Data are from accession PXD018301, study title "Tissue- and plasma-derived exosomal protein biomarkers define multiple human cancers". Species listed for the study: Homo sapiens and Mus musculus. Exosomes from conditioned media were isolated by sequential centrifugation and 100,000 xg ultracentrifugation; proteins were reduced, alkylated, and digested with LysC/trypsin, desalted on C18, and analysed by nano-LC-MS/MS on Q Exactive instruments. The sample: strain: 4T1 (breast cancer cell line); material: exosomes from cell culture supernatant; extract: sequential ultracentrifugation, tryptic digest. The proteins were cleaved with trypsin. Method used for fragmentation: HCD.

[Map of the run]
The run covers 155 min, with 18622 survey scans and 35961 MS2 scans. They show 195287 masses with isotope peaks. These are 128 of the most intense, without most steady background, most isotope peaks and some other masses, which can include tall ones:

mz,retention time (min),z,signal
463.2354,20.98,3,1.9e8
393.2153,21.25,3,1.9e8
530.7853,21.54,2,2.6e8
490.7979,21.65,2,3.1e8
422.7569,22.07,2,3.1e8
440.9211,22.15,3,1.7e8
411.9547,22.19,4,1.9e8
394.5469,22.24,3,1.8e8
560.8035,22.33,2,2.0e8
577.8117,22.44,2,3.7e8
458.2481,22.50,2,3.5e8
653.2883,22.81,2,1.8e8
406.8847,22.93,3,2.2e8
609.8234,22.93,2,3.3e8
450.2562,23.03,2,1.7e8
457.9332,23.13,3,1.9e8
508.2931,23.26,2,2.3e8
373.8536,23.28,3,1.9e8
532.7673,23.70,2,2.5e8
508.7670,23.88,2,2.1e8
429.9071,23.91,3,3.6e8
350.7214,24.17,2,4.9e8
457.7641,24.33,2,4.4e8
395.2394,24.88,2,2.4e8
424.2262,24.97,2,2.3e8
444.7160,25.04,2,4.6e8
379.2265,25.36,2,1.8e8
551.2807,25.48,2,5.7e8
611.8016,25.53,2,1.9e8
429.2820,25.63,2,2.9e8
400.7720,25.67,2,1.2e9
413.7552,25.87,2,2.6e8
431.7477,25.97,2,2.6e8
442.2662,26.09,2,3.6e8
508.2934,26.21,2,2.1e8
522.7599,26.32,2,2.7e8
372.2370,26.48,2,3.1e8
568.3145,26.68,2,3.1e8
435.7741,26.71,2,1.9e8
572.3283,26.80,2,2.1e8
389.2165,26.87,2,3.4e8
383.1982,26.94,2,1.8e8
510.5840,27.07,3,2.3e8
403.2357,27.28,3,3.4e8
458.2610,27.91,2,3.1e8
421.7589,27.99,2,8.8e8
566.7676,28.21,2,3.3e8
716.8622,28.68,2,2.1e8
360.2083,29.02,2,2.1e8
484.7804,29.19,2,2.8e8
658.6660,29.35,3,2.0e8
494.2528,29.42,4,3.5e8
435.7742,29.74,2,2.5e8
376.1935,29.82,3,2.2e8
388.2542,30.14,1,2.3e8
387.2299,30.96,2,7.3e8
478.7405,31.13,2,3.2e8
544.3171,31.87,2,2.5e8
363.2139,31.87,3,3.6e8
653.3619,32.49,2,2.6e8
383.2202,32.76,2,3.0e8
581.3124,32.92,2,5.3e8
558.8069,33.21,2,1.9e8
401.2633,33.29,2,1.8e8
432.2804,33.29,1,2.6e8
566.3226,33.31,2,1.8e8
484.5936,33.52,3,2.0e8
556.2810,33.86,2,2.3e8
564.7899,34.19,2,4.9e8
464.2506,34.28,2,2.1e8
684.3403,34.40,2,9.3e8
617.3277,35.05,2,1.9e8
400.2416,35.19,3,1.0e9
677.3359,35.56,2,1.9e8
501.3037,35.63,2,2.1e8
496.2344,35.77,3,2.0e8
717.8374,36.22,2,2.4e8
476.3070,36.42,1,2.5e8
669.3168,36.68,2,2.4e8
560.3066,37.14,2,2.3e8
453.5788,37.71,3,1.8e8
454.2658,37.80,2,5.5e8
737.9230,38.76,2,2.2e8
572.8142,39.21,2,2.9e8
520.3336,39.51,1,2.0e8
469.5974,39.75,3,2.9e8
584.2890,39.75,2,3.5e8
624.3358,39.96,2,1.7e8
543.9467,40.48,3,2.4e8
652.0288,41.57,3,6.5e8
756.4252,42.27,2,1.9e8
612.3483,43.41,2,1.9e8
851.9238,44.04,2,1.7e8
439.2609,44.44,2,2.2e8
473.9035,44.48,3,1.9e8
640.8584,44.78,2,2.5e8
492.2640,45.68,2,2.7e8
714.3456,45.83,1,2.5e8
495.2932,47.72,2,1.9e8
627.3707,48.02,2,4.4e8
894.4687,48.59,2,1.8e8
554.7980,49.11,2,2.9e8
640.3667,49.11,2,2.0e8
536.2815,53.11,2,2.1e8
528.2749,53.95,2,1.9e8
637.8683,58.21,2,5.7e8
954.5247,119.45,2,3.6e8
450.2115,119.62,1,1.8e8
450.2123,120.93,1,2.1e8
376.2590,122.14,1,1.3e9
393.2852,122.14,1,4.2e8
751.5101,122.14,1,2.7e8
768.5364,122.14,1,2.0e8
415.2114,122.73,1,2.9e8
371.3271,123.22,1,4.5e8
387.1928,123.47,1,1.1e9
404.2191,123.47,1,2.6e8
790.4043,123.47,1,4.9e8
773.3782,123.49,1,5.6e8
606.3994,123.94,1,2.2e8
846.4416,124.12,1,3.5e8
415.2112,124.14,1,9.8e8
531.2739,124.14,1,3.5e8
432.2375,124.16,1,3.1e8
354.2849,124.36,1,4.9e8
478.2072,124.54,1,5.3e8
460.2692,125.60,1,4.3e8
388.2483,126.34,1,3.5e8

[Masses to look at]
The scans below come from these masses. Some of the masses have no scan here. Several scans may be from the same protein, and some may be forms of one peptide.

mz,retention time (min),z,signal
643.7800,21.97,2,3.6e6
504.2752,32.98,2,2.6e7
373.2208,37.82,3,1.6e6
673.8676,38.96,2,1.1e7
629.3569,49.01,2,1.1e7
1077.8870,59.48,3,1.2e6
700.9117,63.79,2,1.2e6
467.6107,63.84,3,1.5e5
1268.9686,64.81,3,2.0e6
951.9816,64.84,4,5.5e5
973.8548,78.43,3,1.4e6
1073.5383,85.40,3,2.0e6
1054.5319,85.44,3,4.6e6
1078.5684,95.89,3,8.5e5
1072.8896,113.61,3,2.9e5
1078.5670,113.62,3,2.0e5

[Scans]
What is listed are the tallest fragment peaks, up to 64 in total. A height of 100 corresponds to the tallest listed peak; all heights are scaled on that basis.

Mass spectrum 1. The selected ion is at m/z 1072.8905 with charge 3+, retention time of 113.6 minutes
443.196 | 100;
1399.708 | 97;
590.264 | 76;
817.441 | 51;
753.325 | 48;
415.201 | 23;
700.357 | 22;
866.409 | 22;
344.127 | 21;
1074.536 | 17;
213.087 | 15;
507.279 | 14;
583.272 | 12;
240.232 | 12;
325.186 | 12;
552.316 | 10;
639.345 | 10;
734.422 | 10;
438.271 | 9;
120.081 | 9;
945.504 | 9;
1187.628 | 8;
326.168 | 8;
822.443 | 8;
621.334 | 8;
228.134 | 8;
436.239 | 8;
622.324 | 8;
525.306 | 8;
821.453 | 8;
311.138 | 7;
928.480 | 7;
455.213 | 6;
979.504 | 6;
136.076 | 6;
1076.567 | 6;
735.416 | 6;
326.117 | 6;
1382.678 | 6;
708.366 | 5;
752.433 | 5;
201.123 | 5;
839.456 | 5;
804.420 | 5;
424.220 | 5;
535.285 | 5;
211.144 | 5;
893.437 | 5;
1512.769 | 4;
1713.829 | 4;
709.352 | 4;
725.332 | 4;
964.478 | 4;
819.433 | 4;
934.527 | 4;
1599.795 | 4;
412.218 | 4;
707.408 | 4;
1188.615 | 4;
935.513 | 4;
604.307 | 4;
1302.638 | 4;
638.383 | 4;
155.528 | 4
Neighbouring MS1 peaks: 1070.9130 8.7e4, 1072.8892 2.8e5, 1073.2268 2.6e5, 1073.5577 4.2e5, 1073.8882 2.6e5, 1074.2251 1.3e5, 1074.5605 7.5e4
Explained peaks: 443.196 -> b4; 1399.708 -> y13; 590.264 -> b5; 817.441 -> y8; 753.325 -> b6; 415.201 -> a4; 700.357 -> y13^2; 866.409 -> b7; 344.127 -> b3; 1074.536 -> y10; 213.087 -> int PD; 507.279 -> y5; 583.272 -> int PDIEQ; 325.186 -> int PLN; 552.316 -> int PLNLN; 639.345 -> int PLNLNS; 438.271 -> int PLNL; 120.081 -> immonium F; 945.504 -> y9; 1187.628 -> y11; 326.168 -> int IPD; 228.134 -> int LN; 436.239 -> y4; 311.138 -> int FY; 928.480 -> y9-NH3; 455.213 -> int PDIE; 979.504 -> b8; 136.076 -> immonium Y; 326.117 -> b3-H2O; 1382.678 -> y13-NH3; 201.123 -> int SL; 424.220 -> int FYI; 211.144 -> int PL; 1512.769 -> y14; 725.332 -> a6; 412.218 -> int SPLN; 1302.638 -> y12
Putative peptide: C(pyrocam)SLVFYILSPLNLNSIPDIEQPNVASTTK 0.70
From: Arrestin domain-containing protein 1 (Arrdc1, Q99KN1), if the peptide is right

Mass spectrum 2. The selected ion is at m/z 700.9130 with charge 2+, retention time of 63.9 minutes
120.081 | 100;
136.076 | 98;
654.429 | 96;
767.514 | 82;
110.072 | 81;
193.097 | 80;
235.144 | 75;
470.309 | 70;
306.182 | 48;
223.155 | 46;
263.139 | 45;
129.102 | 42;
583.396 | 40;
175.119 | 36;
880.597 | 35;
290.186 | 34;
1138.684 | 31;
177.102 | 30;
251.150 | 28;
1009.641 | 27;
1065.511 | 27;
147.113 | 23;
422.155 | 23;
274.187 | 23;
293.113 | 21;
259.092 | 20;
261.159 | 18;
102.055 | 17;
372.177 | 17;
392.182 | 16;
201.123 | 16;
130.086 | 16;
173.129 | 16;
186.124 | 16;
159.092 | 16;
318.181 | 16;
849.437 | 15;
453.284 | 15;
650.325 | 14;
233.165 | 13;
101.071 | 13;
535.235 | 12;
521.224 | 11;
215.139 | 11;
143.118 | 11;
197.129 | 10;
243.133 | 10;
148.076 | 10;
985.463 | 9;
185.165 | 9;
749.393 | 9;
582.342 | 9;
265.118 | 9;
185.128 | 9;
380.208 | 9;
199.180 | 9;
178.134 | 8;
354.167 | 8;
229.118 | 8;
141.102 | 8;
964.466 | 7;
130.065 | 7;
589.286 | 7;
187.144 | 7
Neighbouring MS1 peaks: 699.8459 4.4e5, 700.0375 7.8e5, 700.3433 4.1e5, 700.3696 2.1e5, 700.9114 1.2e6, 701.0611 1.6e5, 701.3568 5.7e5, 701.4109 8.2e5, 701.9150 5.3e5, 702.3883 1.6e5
Explained peaks: 136.076 -> immonium Y; 654.429 -> y6; 767.514 -> y7; 235.144 -> a2; 470.309 -> y4; 263.139 -> b2; 583.396 -> y5; 175.119 -> y1; 880.597 -> y8; 1138.684 -> y10; 1009.641 -> y9; 422.155 -> int YEE; 274.187 -> y2; 293.113 -> int YE; 259.092 -> int EE; 102.055 -> immonium E; 372.177 -> int EEL; 392.182 -> b3; 453.284 -> y4-NH3; 521.224 -> b4; 215.139 -> int EL-CO; 197.129 -> int PV; 243.133 -> int EL; 265.118 -> int YE-CO; 185.128 -> int LA; 354.167 -> int EEL-H2O
Putative peptide: VYEELLAIPVVR 0.99
From: Bifunctional glutamate/proline--tRNA ligase (Eprs1, Q8CGC7)

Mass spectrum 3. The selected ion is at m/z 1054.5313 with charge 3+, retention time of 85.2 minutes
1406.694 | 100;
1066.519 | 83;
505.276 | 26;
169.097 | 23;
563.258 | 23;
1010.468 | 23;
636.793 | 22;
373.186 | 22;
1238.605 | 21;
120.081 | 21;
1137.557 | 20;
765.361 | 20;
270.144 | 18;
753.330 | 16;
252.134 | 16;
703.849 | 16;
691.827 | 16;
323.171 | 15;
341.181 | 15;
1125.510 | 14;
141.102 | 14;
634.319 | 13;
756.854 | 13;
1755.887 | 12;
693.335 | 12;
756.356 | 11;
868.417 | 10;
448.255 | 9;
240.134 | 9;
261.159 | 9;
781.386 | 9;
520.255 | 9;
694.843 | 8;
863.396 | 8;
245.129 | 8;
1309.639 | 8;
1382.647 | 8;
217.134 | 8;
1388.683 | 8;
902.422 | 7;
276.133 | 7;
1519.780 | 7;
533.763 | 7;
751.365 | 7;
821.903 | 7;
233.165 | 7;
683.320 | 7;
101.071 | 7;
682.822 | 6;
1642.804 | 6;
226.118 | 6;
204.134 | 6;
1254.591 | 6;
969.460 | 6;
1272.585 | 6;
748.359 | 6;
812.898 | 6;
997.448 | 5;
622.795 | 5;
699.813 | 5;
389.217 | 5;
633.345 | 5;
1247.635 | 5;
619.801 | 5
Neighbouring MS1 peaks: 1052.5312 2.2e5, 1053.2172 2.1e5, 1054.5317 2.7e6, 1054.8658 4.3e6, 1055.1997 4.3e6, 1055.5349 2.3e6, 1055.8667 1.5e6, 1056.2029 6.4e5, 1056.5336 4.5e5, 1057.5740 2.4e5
Explained peaks: 1406.694 -> y14; 1066.519 -> y10; 505.276 -> y5; 169.097 -> int PA; 1010.468 -> b10; 373.186 -> int PFQ; 1238.605 -> y12; 120.081 -> immonium F; 1137.557 -> y11; 765.361 -> b14^2; 270.144 -> int PAT; 252.134 -> int PAT-H2O; 703.849 -> y14^2; 691.827 -> b13^2; 341.181 -> int PATA; 141.102 -> int PA-CO; 634.319 -> y6; 756.854 -> b14-NH3^2; 1755.887 -> b16; 756.356 -> b14-H2O^2; 868.417 -> y8; 448.255 -> y4; 240.134 -> b3-H2O; 261.159 -> int FL; 781.386 -> y7; 520.255 -> int FPFQ; 694.843 -> y14-H2O^2; 863.396 -> b9; 245.129 -> int FP; 1309.639 -> y13; 1382.647 -> b13; 217.134 -> int FP-CO; 1388.683 -> y14-H2O; 276.133 -> int FQ; 1519.780 -> y15; 533.763 -> y10^2; 821.903 -> b15^2; 233.165 -> int FL-CO; 683.320 -> b13-NH3^2; 101.071 -> immonium Q; 682.822 -> b13-H2O^2; 1642.804 -> b15; 226.118 -> int PAG; 204.134 -> y2; 1254.591 -> b12; 969.460 -> y9; 812.898 -> b15-H2O^2; 389.217 -> int QFL; 619.801 -> y12^2
Putative peptide: GSLPAGEHNFPFQFLLPATAPTSFEGPFGK 0.99
From: Arrestin domain-containing protein 1 (Arrdc1, Q99KN1)

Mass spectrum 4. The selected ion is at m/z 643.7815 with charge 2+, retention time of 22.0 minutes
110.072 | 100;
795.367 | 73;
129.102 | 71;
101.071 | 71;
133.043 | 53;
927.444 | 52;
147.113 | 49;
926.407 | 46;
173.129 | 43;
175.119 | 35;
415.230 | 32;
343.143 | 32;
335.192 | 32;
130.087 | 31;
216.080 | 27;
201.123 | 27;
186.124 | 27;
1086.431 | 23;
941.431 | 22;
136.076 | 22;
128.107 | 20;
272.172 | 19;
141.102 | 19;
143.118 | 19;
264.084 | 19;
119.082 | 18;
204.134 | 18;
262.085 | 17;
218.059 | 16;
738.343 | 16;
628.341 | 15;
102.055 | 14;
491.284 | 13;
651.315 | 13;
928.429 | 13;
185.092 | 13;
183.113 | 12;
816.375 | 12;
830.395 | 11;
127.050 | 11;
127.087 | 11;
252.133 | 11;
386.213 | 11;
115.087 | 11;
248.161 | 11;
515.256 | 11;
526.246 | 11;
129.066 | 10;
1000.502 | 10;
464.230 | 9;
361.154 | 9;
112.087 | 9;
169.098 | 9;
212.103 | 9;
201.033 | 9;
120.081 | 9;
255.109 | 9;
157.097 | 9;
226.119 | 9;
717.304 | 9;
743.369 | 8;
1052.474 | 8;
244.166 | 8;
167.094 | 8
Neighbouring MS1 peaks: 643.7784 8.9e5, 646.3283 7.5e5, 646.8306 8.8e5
Explained peaks: 795.367 -> y8; 129.102 -> y1-H2O; 133.043 -> immonium C(cam); 147.113 -> y1; 926.407 -> y9; 173.129 -> a2; 343.143 -> b3-H2O; 335.192 -> y3; 130.087 -> y1-NH3; 201.123 -> b2; 1086.431 -> y10; 738.343 -> y7; 491.284 -> y5; 651.315 -> y6; 183.113 -> b2-H2O; 248.161 -> y2; 361.154 -> b3
Putative peptide: VTC(cam)MGSC(cam)GVSTK 0.99
From: Arrestin domain-containing protein 1 (Arrdc1, Q99KN1)

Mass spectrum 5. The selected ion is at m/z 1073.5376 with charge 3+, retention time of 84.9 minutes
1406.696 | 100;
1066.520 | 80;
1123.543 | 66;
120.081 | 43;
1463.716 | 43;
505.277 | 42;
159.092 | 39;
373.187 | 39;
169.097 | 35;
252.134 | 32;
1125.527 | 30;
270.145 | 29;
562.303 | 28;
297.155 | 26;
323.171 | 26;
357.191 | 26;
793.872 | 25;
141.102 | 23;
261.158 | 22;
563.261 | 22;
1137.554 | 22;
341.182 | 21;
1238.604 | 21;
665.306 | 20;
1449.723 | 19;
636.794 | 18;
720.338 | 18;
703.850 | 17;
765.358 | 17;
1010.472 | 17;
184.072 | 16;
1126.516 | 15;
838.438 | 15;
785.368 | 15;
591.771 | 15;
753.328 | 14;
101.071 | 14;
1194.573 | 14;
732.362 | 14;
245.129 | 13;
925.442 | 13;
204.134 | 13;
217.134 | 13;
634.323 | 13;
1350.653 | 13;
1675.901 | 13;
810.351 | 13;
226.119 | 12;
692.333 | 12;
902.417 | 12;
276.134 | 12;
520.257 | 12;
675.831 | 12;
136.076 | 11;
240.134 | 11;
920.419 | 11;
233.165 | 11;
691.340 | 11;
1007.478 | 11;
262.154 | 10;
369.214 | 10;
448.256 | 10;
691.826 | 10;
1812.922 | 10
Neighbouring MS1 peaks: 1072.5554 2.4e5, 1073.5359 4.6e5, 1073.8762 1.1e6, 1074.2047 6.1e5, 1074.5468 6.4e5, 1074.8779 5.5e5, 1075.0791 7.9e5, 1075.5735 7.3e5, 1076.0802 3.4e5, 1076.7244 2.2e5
Explained peaks: 1406.696 -> y14; 1066.520 -> y10; 120.081 -> immonium F; 505.277 -> y5; 373.187 -> int PFQ; 252.134 -> int PAT-H2O; 270.145 -> int PAT; 297.155 -> b3-H2O; 793.872 -> b14^2; 1137.554 -> y11; 341.182 -> int PATA; 1238.604 -> y12; 720.338 -> b13^2; 703.850 -> y14^2; 184.072 -> b2-H2O; 101.071 -> immonium Q; 204.134 -> y2; 634.323 -> y6; 226.119 -> int PAG; 902.417 -> b9-H2O; 520.257 -> int FPFQ; 920.419 -> b9; 369.214 -> int SLPA; 448.256 -> y4
Putative peptide: (cam)-GSLPAGEHNFPFQFLLPATAPTSFEGPFGK 0.25 / GSLPAGEH(cam)NFPFQFLLPATAPTSFEGPFGK 0.05
The peaks do not settle the modification site.
From: Arrestin domain-containing protein 1 (Arrdc1, Q99KN1), if the peptide is right

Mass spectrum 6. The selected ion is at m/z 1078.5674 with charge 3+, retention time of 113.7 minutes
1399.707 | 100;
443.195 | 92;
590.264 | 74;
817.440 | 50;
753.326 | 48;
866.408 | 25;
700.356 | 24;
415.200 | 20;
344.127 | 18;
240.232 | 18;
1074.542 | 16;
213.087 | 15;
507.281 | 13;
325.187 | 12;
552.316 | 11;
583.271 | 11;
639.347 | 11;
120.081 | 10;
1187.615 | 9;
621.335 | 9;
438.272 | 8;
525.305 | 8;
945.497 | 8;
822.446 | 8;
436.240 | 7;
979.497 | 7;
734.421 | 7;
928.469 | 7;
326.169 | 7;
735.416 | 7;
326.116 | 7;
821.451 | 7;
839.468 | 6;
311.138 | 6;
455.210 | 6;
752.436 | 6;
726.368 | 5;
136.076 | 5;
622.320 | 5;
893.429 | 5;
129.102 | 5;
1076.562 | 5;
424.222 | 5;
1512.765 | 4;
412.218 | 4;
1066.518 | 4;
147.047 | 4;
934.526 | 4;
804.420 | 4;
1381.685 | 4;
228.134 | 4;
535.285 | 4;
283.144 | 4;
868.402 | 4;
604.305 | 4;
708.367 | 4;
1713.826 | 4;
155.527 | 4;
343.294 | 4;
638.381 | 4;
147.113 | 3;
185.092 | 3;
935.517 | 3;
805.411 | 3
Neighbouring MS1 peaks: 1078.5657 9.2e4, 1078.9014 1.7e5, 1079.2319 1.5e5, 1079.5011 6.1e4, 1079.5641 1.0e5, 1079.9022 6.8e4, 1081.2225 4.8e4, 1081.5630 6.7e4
Explained peaks: 1399.707 -> y13; 817.440 -> y8; 700.356 -> y13^2; 1074.542 -> y10; 507.281 -> y5; 325.187 -> int PLN; 552.316 -> int PLNLN; 583.271 -> int PDIEQ; 639.347 -> int PLNLNS; 120.081 -> immonium F; 1187.615 -> y11; 438.272 -> int PLNL; 945.497 -> y9; 436.240 -> y4; 928.469 -> y9-NH3; 326.169 -> int IPD; 455.210 -> int PDIE; 136.076 -> immonium Y; 129.102 -> y1-H2O; 424.222 -> int FYI; 412.218 -> int SPLN; 1381.685 -> y13-H2O; 147.113 -> y1
Putative peptide: C(cam)SLVFYILSPLNLNSIPDIEQPNVASTTK 0.90
From: Arrestin domain-containing protein 1 (Arrdc1, Q99KN1)

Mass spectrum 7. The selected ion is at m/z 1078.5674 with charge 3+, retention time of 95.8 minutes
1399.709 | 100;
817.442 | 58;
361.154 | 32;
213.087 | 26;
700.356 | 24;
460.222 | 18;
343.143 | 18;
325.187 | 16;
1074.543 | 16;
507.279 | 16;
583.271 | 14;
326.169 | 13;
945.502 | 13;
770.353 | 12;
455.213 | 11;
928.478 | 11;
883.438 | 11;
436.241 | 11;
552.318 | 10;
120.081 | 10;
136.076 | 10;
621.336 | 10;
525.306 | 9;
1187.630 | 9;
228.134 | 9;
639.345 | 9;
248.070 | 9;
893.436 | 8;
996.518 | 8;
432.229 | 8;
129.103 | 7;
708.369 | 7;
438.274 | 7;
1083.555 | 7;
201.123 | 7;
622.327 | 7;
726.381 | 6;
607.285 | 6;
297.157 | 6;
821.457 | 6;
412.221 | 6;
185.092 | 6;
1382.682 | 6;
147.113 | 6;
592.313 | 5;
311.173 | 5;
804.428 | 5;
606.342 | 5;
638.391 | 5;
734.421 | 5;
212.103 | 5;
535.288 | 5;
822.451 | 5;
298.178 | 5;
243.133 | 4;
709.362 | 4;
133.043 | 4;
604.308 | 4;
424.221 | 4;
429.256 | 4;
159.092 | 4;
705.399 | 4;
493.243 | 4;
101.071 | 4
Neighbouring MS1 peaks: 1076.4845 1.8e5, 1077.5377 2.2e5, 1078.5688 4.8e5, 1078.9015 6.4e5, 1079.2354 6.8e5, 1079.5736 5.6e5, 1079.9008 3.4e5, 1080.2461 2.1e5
The same precursor as scan 6, but 18 min earlier. Recurring here: that scan's y4, y5, y8, y9, y10, y11, y13 and y13^2.
Explained peaks: 1399.709 -> y13; 817.442 -> y8; 361.154 -> b3; 213.087 -> int PD; 700.356 -> y13^2; 460.222 -> b4; 343.143 -> b3-H2O; 325.187 -> int PLN; 1074.543 -> y10; 507.279 -> y5; 583.271 -> int PDIEQ; 326.169 -> int IPD; 945.502 -> y9; 770.353 -> b6; 455.213 -> int PDIE; 928.478 -> y9-NH3; 883.438 -> b7; 436.241 -> y4; 552.318 -> int PLNLN; 120.081 -> immonium F; 136.076 -> immonium Y; 1187.630 -> y11; 228.134 -> int LN; 639.345 -> int PLNLNS; 248.070 -> b2; 996.518 -> b8; 432.229 -> a4; 129.103 -> y1-H2O; 438.274 -> int PLNL; 1083.555 -> b9; 201.123 -> int SL; 607.285 -> b5; 412.221 -> int SPLN; 185.092 -> int SP; 1382.682 -> y13-NH3; 147.113 -> y1; 311.173 -> int PNV; 606.342 -> y6; 212.103 -> int PN; 298.178 -> int LSP; 243.133 -> int IE; 133.043 -> a1; 424.221 -> int FYI; 101.071 -> immonium Q
Putative peptide: C(cam)SLVFYILSPLNLNSIPDIEQPNVASTTK 0.99
From: Arrestin domain-containing protein 1 (Arrdc1, Q99KN1)

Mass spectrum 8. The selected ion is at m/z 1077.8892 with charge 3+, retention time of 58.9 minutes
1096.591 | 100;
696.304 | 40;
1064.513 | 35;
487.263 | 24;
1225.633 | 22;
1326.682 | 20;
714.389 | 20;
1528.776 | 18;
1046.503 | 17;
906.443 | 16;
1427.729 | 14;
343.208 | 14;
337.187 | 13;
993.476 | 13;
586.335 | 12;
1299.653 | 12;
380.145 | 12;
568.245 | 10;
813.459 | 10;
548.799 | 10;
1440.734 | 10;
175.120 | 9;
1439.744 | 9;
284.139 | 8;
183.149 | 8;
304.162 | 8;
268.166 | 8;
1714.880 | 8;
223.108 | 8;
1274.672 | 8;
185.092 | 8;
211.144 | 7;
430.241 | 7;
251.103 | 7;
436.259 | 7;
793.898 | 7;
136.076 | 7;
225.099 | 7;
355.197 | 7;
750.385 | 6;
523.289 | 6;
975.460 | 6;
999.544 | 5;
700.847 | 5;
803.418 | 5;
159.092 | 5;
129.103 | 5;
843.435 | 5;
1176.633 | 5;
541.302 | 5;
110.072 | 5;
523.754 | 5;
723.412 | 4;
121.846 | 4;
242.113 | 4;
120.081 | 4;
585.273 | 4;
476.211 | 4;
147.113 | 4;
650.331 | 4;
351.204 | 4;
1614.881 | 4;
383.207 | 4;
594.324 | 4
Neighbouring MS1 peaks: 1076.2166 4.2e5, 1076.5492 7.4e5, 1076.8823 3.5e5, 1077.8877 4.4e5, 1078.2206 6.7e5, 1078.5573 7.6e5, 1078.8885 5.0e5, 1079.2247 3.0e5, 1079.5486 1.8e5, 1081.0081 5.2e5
Explained peaks: 1096.591 -> y10; 696.304 -> b6; 1064.513 -> b10; 487.263 -> y5; 1225.633 -> y11; 1326.682 -> y12; 714.389 -> y7; 1528.776 -> y14; 1046.503 -> b10-H2O; 906.443 -> b8; 1427.729 -> y13; 343.208 -> y3; 993.476 -> b9; 586.335 -> y6; 568.245 -> b5; 813.459 -> y8; 548.799 -> y10^2; 175.120 -> y1; 284.139 -> a3; 183.149 -> int PL-CO; 268.166 -> int PLG; 1714.880 -> y16; 185.092 -> int SP; 211.144 -> int PL; 430.241 -> y4; 793.898 -> b16-H2O^2; 225.099 -> b2; 355.197 -> int PLGS; 750.385 -> b15-H2O^2; 975.460 -> b9-H2O; 999.544 -> y9; 700.847 -> b14-H2O^2; 159.092 -> immonium W; 843.435 -> b17-H2O^2; 541.302 -> int PLGSVS; 110.072 -> immonium H; 523.754 -> b10-H2O^2; 242.113 -> int GSP; 383.207 -> int PWV
Putative peptide: SHSQQQPLSAPLGSVSVTTTEPWVQVGSPAR 0.99
From: Arrestin domain-containing protein 1 (Arrdc1, Q99KN1)

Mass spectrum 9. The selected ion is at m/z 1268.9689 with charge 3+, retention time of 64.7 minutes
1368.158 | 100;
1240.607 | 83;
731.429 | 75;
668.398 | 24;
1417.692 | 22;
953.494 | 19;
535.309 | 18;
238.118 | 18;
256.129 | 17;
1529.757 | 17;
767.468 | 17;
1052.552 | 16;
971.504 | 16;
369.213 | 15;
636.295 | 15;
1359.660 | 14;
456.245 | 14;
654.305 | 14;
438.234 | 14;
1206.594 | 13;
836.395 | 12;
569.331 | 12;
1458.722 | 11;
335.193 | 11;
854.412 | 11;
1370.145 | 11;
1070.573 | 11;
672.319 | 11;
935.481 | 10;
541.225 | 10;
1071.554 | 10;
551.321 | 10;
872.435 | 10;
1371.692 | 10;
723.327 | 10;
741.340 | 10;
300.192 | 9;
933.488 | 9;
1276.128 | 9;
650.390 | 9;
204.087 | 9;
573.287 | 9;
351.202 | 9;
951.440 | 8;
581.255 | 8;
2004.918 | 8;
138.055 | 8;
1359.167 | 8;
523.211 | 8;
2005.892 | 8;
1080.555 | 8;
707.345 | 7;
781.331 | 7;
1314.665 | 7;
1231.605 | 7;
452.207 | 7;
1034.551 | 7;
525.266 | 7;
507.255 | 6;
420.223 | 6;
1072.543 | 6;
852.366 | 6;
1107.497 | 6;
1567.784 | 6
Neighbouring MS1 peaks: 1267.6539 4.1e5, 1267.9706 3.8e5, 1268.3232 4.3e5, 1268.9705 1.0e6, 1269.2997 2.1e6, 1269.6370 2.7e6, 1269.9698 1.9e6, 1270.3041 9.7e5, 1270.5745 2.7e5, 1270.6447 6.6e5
Explained peaks: 1368.158 -> y27^2; 1240.607 -> y24^2; 731.429 -> y7; 1417.692 -> y28^2; 953.494 -> b10-H2O; 535.309 -> y5; 238.118 -> int PGT-H2O; 256.129 -> int PGT; 1529.757 -> y15; 1052.552 -> b11-H2O; 971.504 -> b10; 369.213 -> int PGTL; 1359.660 -> y27-NH3^2; 456.245 -> int PGTLS; 654.305 -> b7-H2O; 569.331 -> int PGTLSL; 1458.722 -> y14; 335.193 -> y3; 1070.573 -> b11; 672.319 -> b7; 541.225 -> b6-H2O; 872.435 -> b9; 1371.692 -> y13; 741.340 -> b8-H2O; 300.192 -> int SLV; 933.488 -> y9; 1276.128 -> y25^2; 581.255 -> int PPQEE; 1359.167 -> y27-H2O^2; 1080.555 -> y10; 1314.665 -> y12; 1231.605 -> y24-H2O^2
Putative peptide: ESSPGTLSLVVPSAPPQEEAEAVASGPHFSDPVSLSTK 0.90
From: Arrestin domain-containing protein 1 (Arrdc1, Q99KN1)

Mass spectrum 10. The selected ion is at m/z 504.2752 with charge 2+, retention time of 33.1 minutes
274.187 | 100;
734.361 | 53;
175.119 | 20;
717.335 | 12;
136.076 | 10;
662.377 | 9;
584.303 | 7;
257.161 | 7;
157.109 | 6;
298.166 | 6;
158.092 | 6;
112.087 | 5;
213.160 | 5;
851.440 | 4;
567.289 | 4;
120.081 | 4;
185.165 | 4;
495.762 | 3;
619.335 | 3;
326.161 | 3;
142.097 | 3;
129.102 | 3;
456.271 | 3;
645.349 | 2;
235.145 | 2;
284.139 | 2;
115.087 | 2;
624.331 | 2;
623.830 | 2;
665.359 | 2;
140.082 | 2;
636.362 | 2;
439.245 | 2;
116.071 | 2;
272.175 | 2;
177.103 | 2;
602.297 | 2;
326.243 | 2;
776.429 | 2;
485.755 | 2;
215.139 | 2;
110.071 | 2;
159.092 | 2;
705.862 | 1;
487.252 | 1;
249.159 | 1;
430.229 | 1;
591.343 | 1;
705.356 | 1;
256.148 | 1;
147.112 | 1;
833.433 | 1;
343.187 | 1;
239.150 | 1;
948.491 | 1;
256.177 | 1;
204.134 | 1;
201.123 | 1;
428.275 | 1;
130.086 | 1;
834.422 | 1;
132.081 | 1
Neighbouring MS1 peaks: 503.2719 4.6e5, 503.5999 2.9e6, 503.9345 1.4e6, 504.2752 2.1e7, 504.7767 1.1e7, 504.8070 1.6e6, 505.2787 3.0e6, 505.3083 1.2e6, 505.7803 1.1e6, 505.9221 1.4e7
Explained peaks: 274.187 -> y2; 734.361 -> b5; 175.119 -> y1; 717.335 -> b5-NH3; 136.076 -> immonium Y; 257.161 -> y2-NH3; 157.109 -> y1-H2O; 158.092 -> y1-NH3; 112.087 -> immonium R-NH3; 851.440 -> y6; 495.762 -> precursor-NH3^2; 619.335 -> b4; 326.161 -> b2-NH3; 456.271 -> b3; 665.359 -> y5; 439.245 -> b3-NH3; 159.092 -> immonium W; 591.343 -> a4; 833.433 -> b6; 343.187 -> b2; 256.177 -> y2-H2O; 428.275 -> a3; 834.422 -> y6-NH3
Putative peptide: RWIYDVR 0.99
From: Arrestin domain-containing protein 1 (Arrdc1, Q99KN1)

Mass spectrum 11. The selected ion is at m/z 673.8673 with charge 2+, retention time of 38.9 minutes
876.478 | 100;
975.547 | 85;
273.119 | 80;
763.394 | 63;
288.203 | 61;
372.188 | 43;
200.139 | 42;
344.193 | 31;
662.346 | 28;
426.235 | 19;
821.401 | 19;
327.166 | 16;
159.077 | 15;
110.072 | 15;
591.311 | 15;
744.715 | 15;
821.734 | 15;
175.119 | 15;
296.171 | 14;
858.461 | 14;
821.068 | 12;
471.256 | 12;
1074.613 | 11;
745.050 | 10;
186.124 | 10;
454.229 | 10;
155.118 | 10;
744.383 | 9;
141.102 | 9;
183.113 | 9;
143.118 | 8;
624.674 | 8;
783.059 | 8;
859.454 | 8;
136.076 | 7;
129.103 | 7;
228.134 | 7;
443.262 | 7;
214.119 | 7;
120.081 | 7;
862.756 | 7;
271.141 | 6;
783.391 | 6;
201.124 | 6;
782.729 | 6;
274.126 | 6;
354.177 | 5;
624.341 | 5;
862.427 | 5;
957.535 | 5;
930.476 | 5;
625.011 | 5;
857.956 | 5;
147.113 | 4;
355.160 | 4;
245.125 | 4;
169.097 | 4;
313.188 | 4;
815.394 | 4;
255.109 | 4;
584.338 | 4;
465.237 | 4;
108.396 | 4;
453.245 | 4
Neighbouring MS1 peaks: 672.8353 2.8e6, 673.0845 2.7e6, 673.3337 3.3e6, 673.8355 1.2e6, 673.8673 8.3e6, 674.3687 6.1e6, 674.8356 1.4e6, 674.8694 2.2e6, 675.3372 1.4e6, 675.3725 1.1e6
Explained peaks: 876.478 -> y8; 975.547 -> y9; 273.119 -> b3; 763.394 -> y7; 288.203 -> y2; 372.188 -> b4; 344.193 -> a4; 662.346 -> y6; 159.077 -> b2; 591.311 -> y5; 175.119 -> y1; 858.461 -> y8-H2O; 471.256 -> b5; 1074.613 -> y10; 186.124 -> int NV-CO; 454.229 -> b5-NH3; 859.454 -> y8-NH3; 443.262 -> a5; 214.119 -> int NV; 271.141 -> int GNV; 354.177 -> b4-H2O; 957.535 -> y9-H2O; 355.160 -> b4-NH3; 245.125 -> a3; 313.188 -> int NVV; 255.109 -> b3-H2O; 584.338 -> b6; 453.245 -> b5-H2O
Putative peptide: TGNVVLTASTDLR 0.99
From: Arrestin domain-containing protein 1 (Arrdc1, Q99KN1)

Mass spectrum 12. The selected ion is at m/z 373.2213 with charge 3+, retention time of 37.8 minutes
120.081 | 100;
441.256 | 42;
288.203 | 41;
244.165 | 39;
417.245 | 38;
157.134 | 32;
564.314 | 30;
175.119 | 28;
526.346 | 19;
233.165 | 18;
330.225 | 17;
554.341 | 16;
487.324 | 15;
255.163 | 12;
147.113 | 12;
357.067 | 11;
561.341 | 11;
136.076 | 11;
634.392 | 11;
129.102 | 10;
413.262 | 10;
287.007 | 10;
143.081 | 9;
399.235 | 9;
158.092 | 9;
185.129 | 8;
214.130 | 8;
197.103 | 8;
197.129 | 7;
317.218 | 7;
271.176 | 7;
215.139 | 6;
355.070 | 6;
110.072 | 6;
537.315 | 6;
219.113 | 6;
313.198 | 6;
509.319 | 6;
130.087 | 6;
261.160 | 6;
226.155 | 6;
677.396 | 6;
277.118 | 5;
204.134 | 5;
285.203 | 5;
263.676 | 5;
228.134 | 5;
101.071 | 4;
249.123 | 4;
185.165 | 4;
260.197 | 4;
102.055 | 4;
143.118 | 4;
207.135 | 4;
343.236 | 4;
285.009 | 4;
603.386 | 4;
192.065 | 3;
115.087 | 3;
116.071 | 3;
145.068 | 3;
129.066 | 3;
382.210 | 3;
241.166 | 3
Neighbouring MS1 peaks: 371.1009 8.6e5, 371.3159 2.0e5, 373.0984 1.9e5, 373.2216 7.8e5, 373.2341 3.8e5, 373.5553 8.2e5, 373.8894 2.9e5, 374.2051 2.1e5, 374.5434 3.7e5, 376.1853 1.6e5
Explained peaks: 120.081 -> immonium F; 441.256 -> b4; 288.203 -> y2; 417.245 -> y3; 564.314 -> y4; 175.119 -> y1; 526.346 -> a5; 233.165 -> int LF-CO; 554.341 -> b5; 413.262 -> a4; 399.235 -> y3-H2O; 158.092 -> y1-NH3; 214.130 -> b2; 197.103 -> b2-NH3; 271.176 -> y2-NH3; 537.315 -> b5-NH3; 313.198 -> b3; 261.160 -> int LF; 677.396 -> y5; 277.118 -> int FE; 285.203 -> a3; 228.134 -> int VQ; 101.071 -> immonium Q; 249.123 -> int FE-CO; 102.055 -> immonium E
Putative peptide: GRVQLFEIR 0.99
From: Arrestin domain-containing protein 1 (Arrdc1, Q99KN1)

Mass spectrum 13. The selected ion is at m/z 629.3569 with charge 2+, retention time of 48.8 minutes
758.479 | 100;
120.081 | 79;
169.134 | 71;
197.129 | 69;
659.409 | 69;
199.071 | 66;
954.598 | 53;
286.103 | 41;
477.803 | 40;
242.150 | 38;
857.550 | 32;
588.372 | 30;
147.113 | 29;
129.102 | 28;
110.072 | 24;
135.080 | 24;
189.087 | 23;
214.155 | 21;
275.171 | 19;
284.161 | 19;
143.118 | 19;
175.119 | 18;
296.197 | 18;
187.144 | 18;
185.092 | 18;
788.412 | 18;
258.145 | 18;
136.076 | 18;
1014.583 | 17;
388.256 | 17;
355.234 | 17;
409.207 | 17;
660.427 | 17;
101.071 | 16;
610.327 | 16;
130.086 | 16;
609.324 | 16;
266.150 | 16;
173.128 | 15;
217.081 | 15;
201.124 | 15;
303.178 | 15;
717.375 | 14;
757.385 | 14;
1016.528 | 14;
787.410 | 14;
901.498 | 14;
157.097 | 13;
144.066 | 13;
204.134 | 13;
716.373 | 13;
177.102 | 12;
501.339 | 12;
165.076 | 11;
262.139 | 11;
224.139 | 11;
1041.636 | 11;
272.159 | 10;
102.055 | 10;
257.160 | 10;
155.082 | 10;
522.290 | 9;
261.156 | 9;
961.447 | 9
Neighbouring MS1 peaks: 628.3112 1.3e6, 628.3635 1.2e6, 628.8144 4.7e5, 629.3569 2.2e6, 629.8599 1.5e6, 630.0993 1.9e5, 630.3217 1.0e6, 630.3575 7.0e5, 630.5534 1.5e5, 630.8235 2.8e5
Explained peaks: 758.479 -> y7; 169.134 -> int PV-CO; 197.129 -> int PV; 659.409 -> y6; 199.071 -> b2-H2O; 954.598 -> y9; 286.103 -> b3-H2O; 477.803 -> y9^2; 242.150 -> int LQ; 857.550 -> y8; 588.372 -> y5; 147.113 -> y1; 129.102 -> y1-H2O; 189.087 -> a2; 214.155 -> int LQ-CO; 275.171 -> y2; 284.161 -> int SPV; 296.197 -> int PVV; 185.092 -> int SP; 258.145 -> y2-NH3; 388.256 -> y3; 355.234 -> int LLQ; 101.071 -> immonium Q; 130.086 -> y1-NH3; 266.150 -> int SPV-H2O; 173.128 -> int SL-CO; 217.081 -> b2; 201.124 -> int SL; 157.097 -> int SP-CO; 501.339 -> y4; 1041.636 -> y10; 272.159 -> int ASL; 257.160 -> y2-H2O
Putative peptide: DTSPVVASLLQK 0.99
From: Arrestin domain-containing protein 1 (Arrdc1, Q99KN1)

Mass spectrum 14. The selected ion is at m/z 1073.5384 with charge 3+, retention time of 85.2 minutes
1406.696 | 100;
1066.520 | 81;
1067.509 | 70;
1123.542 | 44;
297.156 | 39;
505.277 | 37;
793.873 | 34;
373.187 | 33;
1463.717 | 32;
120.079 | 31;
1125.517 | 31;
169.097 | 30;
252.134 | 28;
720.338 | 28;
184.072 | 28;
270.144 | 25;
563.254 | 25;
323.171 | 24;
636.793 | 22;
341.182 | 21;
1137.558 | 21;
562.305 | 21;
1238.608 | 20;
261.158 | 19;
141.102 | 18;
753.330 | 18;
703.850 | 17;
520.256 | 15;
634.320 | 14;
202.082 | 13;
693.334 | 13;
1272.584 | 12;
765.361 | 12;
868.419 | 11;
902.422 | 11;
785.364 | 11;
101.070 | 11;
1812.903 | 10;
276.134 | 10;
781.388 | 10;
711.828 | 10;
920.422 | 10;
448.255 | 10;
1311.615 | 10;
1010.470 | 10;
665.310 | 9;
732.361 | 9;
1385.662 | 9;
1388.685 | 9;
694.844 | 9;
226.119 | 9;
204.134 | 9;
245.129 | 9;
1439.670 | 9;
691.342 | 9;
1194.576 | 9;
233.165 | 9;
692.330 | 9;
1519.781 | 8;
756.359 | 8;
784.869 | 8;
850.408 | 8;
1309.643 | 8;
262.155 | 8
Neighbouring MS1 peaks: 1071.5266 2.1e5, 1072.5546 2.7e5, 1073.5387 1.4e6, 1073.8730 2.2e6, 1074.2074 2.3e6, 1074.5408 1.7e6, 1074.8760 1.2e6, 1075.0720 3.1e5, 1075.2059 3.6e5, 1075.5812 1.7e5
Against scan 3, this peptide measures about 57.02 Da heavier. Recurring here: that scan's y8, y10, y11, y12, y13, y14, y14^2 and y15. Shifted by that mass, divided by the ion's charge: scan 3's b9 to 920.422, b12 to 1311.615, b13 to 1439.670, b13^2 to 720.338, b14^2 to 793.873.
Explained peaks: 1406.696 -> y14; 1066.520 -> y10; 297.156 -> b3-H2O; 505.277 -> y5; 793.873 -> b14^2; 373.187 -> int PFQ; 120.079 -> immonium F; 169.097 -> int PA; 252.134 -> int PAT-H2O; 720.338 -> b13^2; 184.072 -> b2-H2O; 270.144 -> int PAT; 341.182 -> int PATA; 1137.558 -> y11; 1238.608 -> y12; 261.158 -> int FL; 141.102 -> int PA-CO; 703.850 -> y14^2; 520.256 -> int FPFQ; 634.320 -> y6; 202.082 -> b2; 868.419 -> y8; 785.364 -> b14-NH3^2; 101.070 -> immonium Q; 1812.903 -> b16; 276.134 -> int FQ; 781.388 -> y7; 711.828 -> b13-NH3^2; 920.422 -> b9; 448.255 -> y4; 1311.615 -> b12; 1388.685 -> y14-H2O; 694.844 -> y14-H2O^2; 226.119 -> int PAG; 204.134 -> y2; 245.129 -> int FP; 1439.670 -> b13; 233.165 -> int FL-CO; 1519.781 -> y15; 784.869 -> b14-H2O^2; 850.408 -> b15^2; 1309.643 -> y13
Putative peptide: (cam)-GSLPAGEHNFPFQFLLPATAPTSFEGPFGK 0.70
From: Arrestin domain-containing protein 1 (Arrdc1, Q99KN1), if the peptide is right

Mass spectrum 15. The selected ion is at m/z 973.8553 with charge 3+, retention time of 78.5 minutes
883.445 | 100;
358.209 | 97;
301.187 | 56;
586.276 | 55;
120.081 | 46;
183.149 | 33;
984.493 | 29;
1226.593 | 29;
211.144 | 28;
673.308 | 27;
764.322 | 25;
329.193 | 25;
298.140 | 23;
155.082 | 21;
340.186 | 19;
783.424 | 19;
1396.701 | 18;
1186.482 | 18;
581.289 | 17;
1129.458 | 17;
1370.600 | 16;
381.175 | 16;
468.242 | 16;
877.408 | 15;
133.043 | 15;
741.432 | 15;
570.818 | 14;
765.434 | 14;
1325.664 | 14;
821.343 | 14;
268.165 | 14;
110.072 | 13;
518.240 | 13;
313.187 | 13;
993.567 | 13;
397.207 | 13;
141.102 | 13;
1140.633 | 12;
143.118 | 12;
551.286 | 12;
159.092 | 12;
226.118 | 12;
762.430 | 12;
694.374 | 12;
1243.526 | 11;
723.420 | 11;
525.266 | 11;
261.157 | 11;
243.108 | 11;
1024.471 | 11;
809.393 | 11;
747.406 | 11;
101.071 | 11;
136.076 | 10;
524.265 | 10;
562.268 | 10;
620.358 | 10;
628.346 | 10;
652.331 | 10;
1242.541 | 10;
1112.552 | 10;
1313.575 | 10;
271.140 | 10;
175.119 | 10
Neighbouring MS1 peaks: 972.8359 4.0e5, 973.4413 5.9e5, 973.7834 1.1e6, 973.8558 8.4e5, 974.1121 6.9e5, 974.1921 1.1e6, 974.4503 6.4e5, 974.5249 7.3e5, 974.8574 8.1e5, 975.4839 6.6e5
Explained peaks: 883.445 -> y8; 586.276 -> y5; 120.081 -> immonium F; 984.493 -> y9; 1226.593 -> y11; 673.308 -> y6; 329.193 -> y3; 298.140 -> b3; 783.424 -> b8; 1396.701 -> y13; 133.043 -> immonium C(cam); 1325.664 -> y12; 993.567 -> b10; 141.102 -> a2; 1140.633 -> b11; 551.286 -> b6-H2O; 101.071 -> immonium Q; 628.346 -> int PLFVGN; 652.331 -> b7-H2O; 1112.552 -> y10; 271.140 -> int VGN; 175.119 -> y1
Putative peptide: APEATVTLPLFVGNIAVNQTPLSPC(cam)PGR 0.99
From: Arrestin domain-containing protein 1 (Arrdc1, Q99KN1)

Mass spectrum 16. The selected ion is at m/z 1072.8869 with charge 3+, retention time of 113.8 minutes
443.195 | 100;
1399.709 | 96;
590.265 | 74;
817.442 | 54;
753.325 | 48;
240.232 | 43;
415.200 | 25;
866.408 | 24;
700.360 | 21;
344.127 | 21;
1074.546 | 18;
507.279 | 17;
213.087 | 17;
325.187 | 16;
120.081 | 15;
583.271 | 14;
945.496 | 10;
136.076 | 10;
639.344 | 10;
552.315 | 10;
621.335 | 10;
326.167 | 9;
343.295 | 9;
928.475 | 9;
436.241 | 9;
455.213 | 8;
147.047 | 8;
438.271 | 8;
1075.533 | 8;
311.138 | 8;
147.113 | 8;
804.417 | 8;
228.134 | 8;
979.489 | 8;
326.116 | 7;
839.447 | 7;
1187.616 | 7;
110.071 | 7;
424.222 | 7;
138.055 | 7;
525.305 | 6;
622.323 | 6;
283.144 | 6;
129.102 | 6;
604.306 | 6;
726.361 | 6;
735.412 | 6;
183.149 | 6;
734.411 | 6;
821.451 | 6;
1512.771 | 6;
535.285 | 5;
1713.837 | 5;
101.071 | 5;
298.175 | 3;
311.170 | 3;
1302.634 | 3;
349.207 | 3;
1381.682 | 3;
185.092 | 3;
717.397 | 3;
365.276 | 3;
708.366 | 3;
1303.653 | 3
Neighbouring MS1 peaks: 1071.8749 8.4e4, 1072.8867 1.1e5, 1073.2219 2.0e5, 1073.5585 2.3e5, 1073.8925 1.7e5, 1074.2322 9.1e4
Against scan 6, this peptide measures about 17.04 Da lighter. Shared peaks include scan 6's y4, y5, y8, y9, y10, y11, y13 and y13^2.
Explained peaks: 443.195 -> b4; 1399.709 -> y13; 590.265 -> b5; 817.442 -> y8; 753.325 -> b6; 415.200 -> a4; 866.408 -> b7; 700.360 -> y13^2; 344.127 -> b3; 1074.546 -> y10; 507.279 -> y5; 213.087 -> int PD; 325.187 -> int PLN; 120.081 -> immonium F; 583.271 -> int PDIEQ; 945.496 -> y9; 136.076 -> immonium Y; 639.344 -> int PLNLNS; 552.315 -> int PLNLN; 928.475 -> y9-NH3; 436.241 -> y4; 455.213 -> int PDIE; 438.271 -> int PLNL; 311.138 -> int FY; 147.113 -> y1; 228.134 -> int LN; 979.489 -> b8; 326.116 -> b3-H2O; 1187.616 -> y11; 424.222 -> int FYI; 283.144 -> int FY-CO; 129.102 -> y1-H2O; 1512.771 -> y14; 1713.837 -> y16; 101.071 -> immonium Q; 298.175 -> int LSP; 311.170 -> int PNV; 1302.634 -> y12; 349.207 -> y3; 1381.682 -> y13-H2O; 185.092 -> int SP
Putative peptide: C(pyrocam)SLVFYILSPLNLNSIPDIEQPNVASTTK 0.70
From: Arrestin domain-containing protein 1 (Arrdc1, Q99KN1), if the peptide is right

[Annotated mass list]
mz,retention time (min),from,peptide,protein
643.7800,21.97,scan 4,VTC(cam)MGSC(cam)GVSTK,Arrdc1
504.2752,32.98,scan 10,RWIYDVR,Arrdc1
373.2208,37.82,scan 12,GRVQLFEIR,Arrdc1
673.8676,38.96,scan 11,TGNVVLTASTDLR,Arrdc1
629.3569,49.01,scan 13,DTSPVVASLLQK,Arrdc1
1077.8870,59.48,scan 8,SHSQQQPLSAPLGSVSVTTTEPWVQVGSPAR,Arrdc1
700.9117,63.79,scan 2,VYEELLAIPVVR,Eprs1
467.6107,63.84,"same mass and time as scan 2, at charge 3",VYEELLAIPVVR,Eprs1
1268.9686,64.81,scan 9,ESSPGTLSLVVPSAPPQEEAEAVASGPHFSDPVSLSTK,Arrdc1
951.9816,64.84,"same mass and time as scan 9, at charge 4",ESSPGTLSLVVPSAPPQEEAEAVASGPHFSDPVSLSTK,Arrdc1
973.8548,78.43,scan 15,APEATVTLPLFVGNIAVNQTPLSPC(cam)PGR,Arrdc1
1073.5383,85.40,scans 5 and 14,(cam)-GSLPAGEHNFPFQFLLPATAPTSFEGPFGK (uncertain),"Arrdc1, if the peptide is right"
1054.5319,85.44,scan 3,GSLPAGEHNFPFQFLLPATAPTSFEGPFGK,Arrdc1
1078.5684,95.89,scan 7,C(cam)SLVFYILSPLNLNSIPDIEQPNVASTTK,Arrdc1
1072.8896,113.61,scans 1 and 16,C(pyrocam)SLVFYILSPLNLNSIPDIEQPNVASTTK (uncertain),"Arrdc1, if the peptide is right"
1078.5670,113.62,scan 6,C(cam)SLVFYILSPLNLNSIPDIEQPNVASTTK,Arrdc1

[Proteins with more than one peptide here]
- Scans 3, 4, 6, 7, 8, 9, 10, 11, 12, 13 and 15: 10 peptides of Arrestin domain-containing protein 1 (Arrdc1, Q99KN1). These scans cover residues 2-10, 43-54, 77-106, 126-154, 163-175, 196-207, 214-220 and 270-366 of its 434 residues. Scans 1, 5, 14 and 16 may belong here too.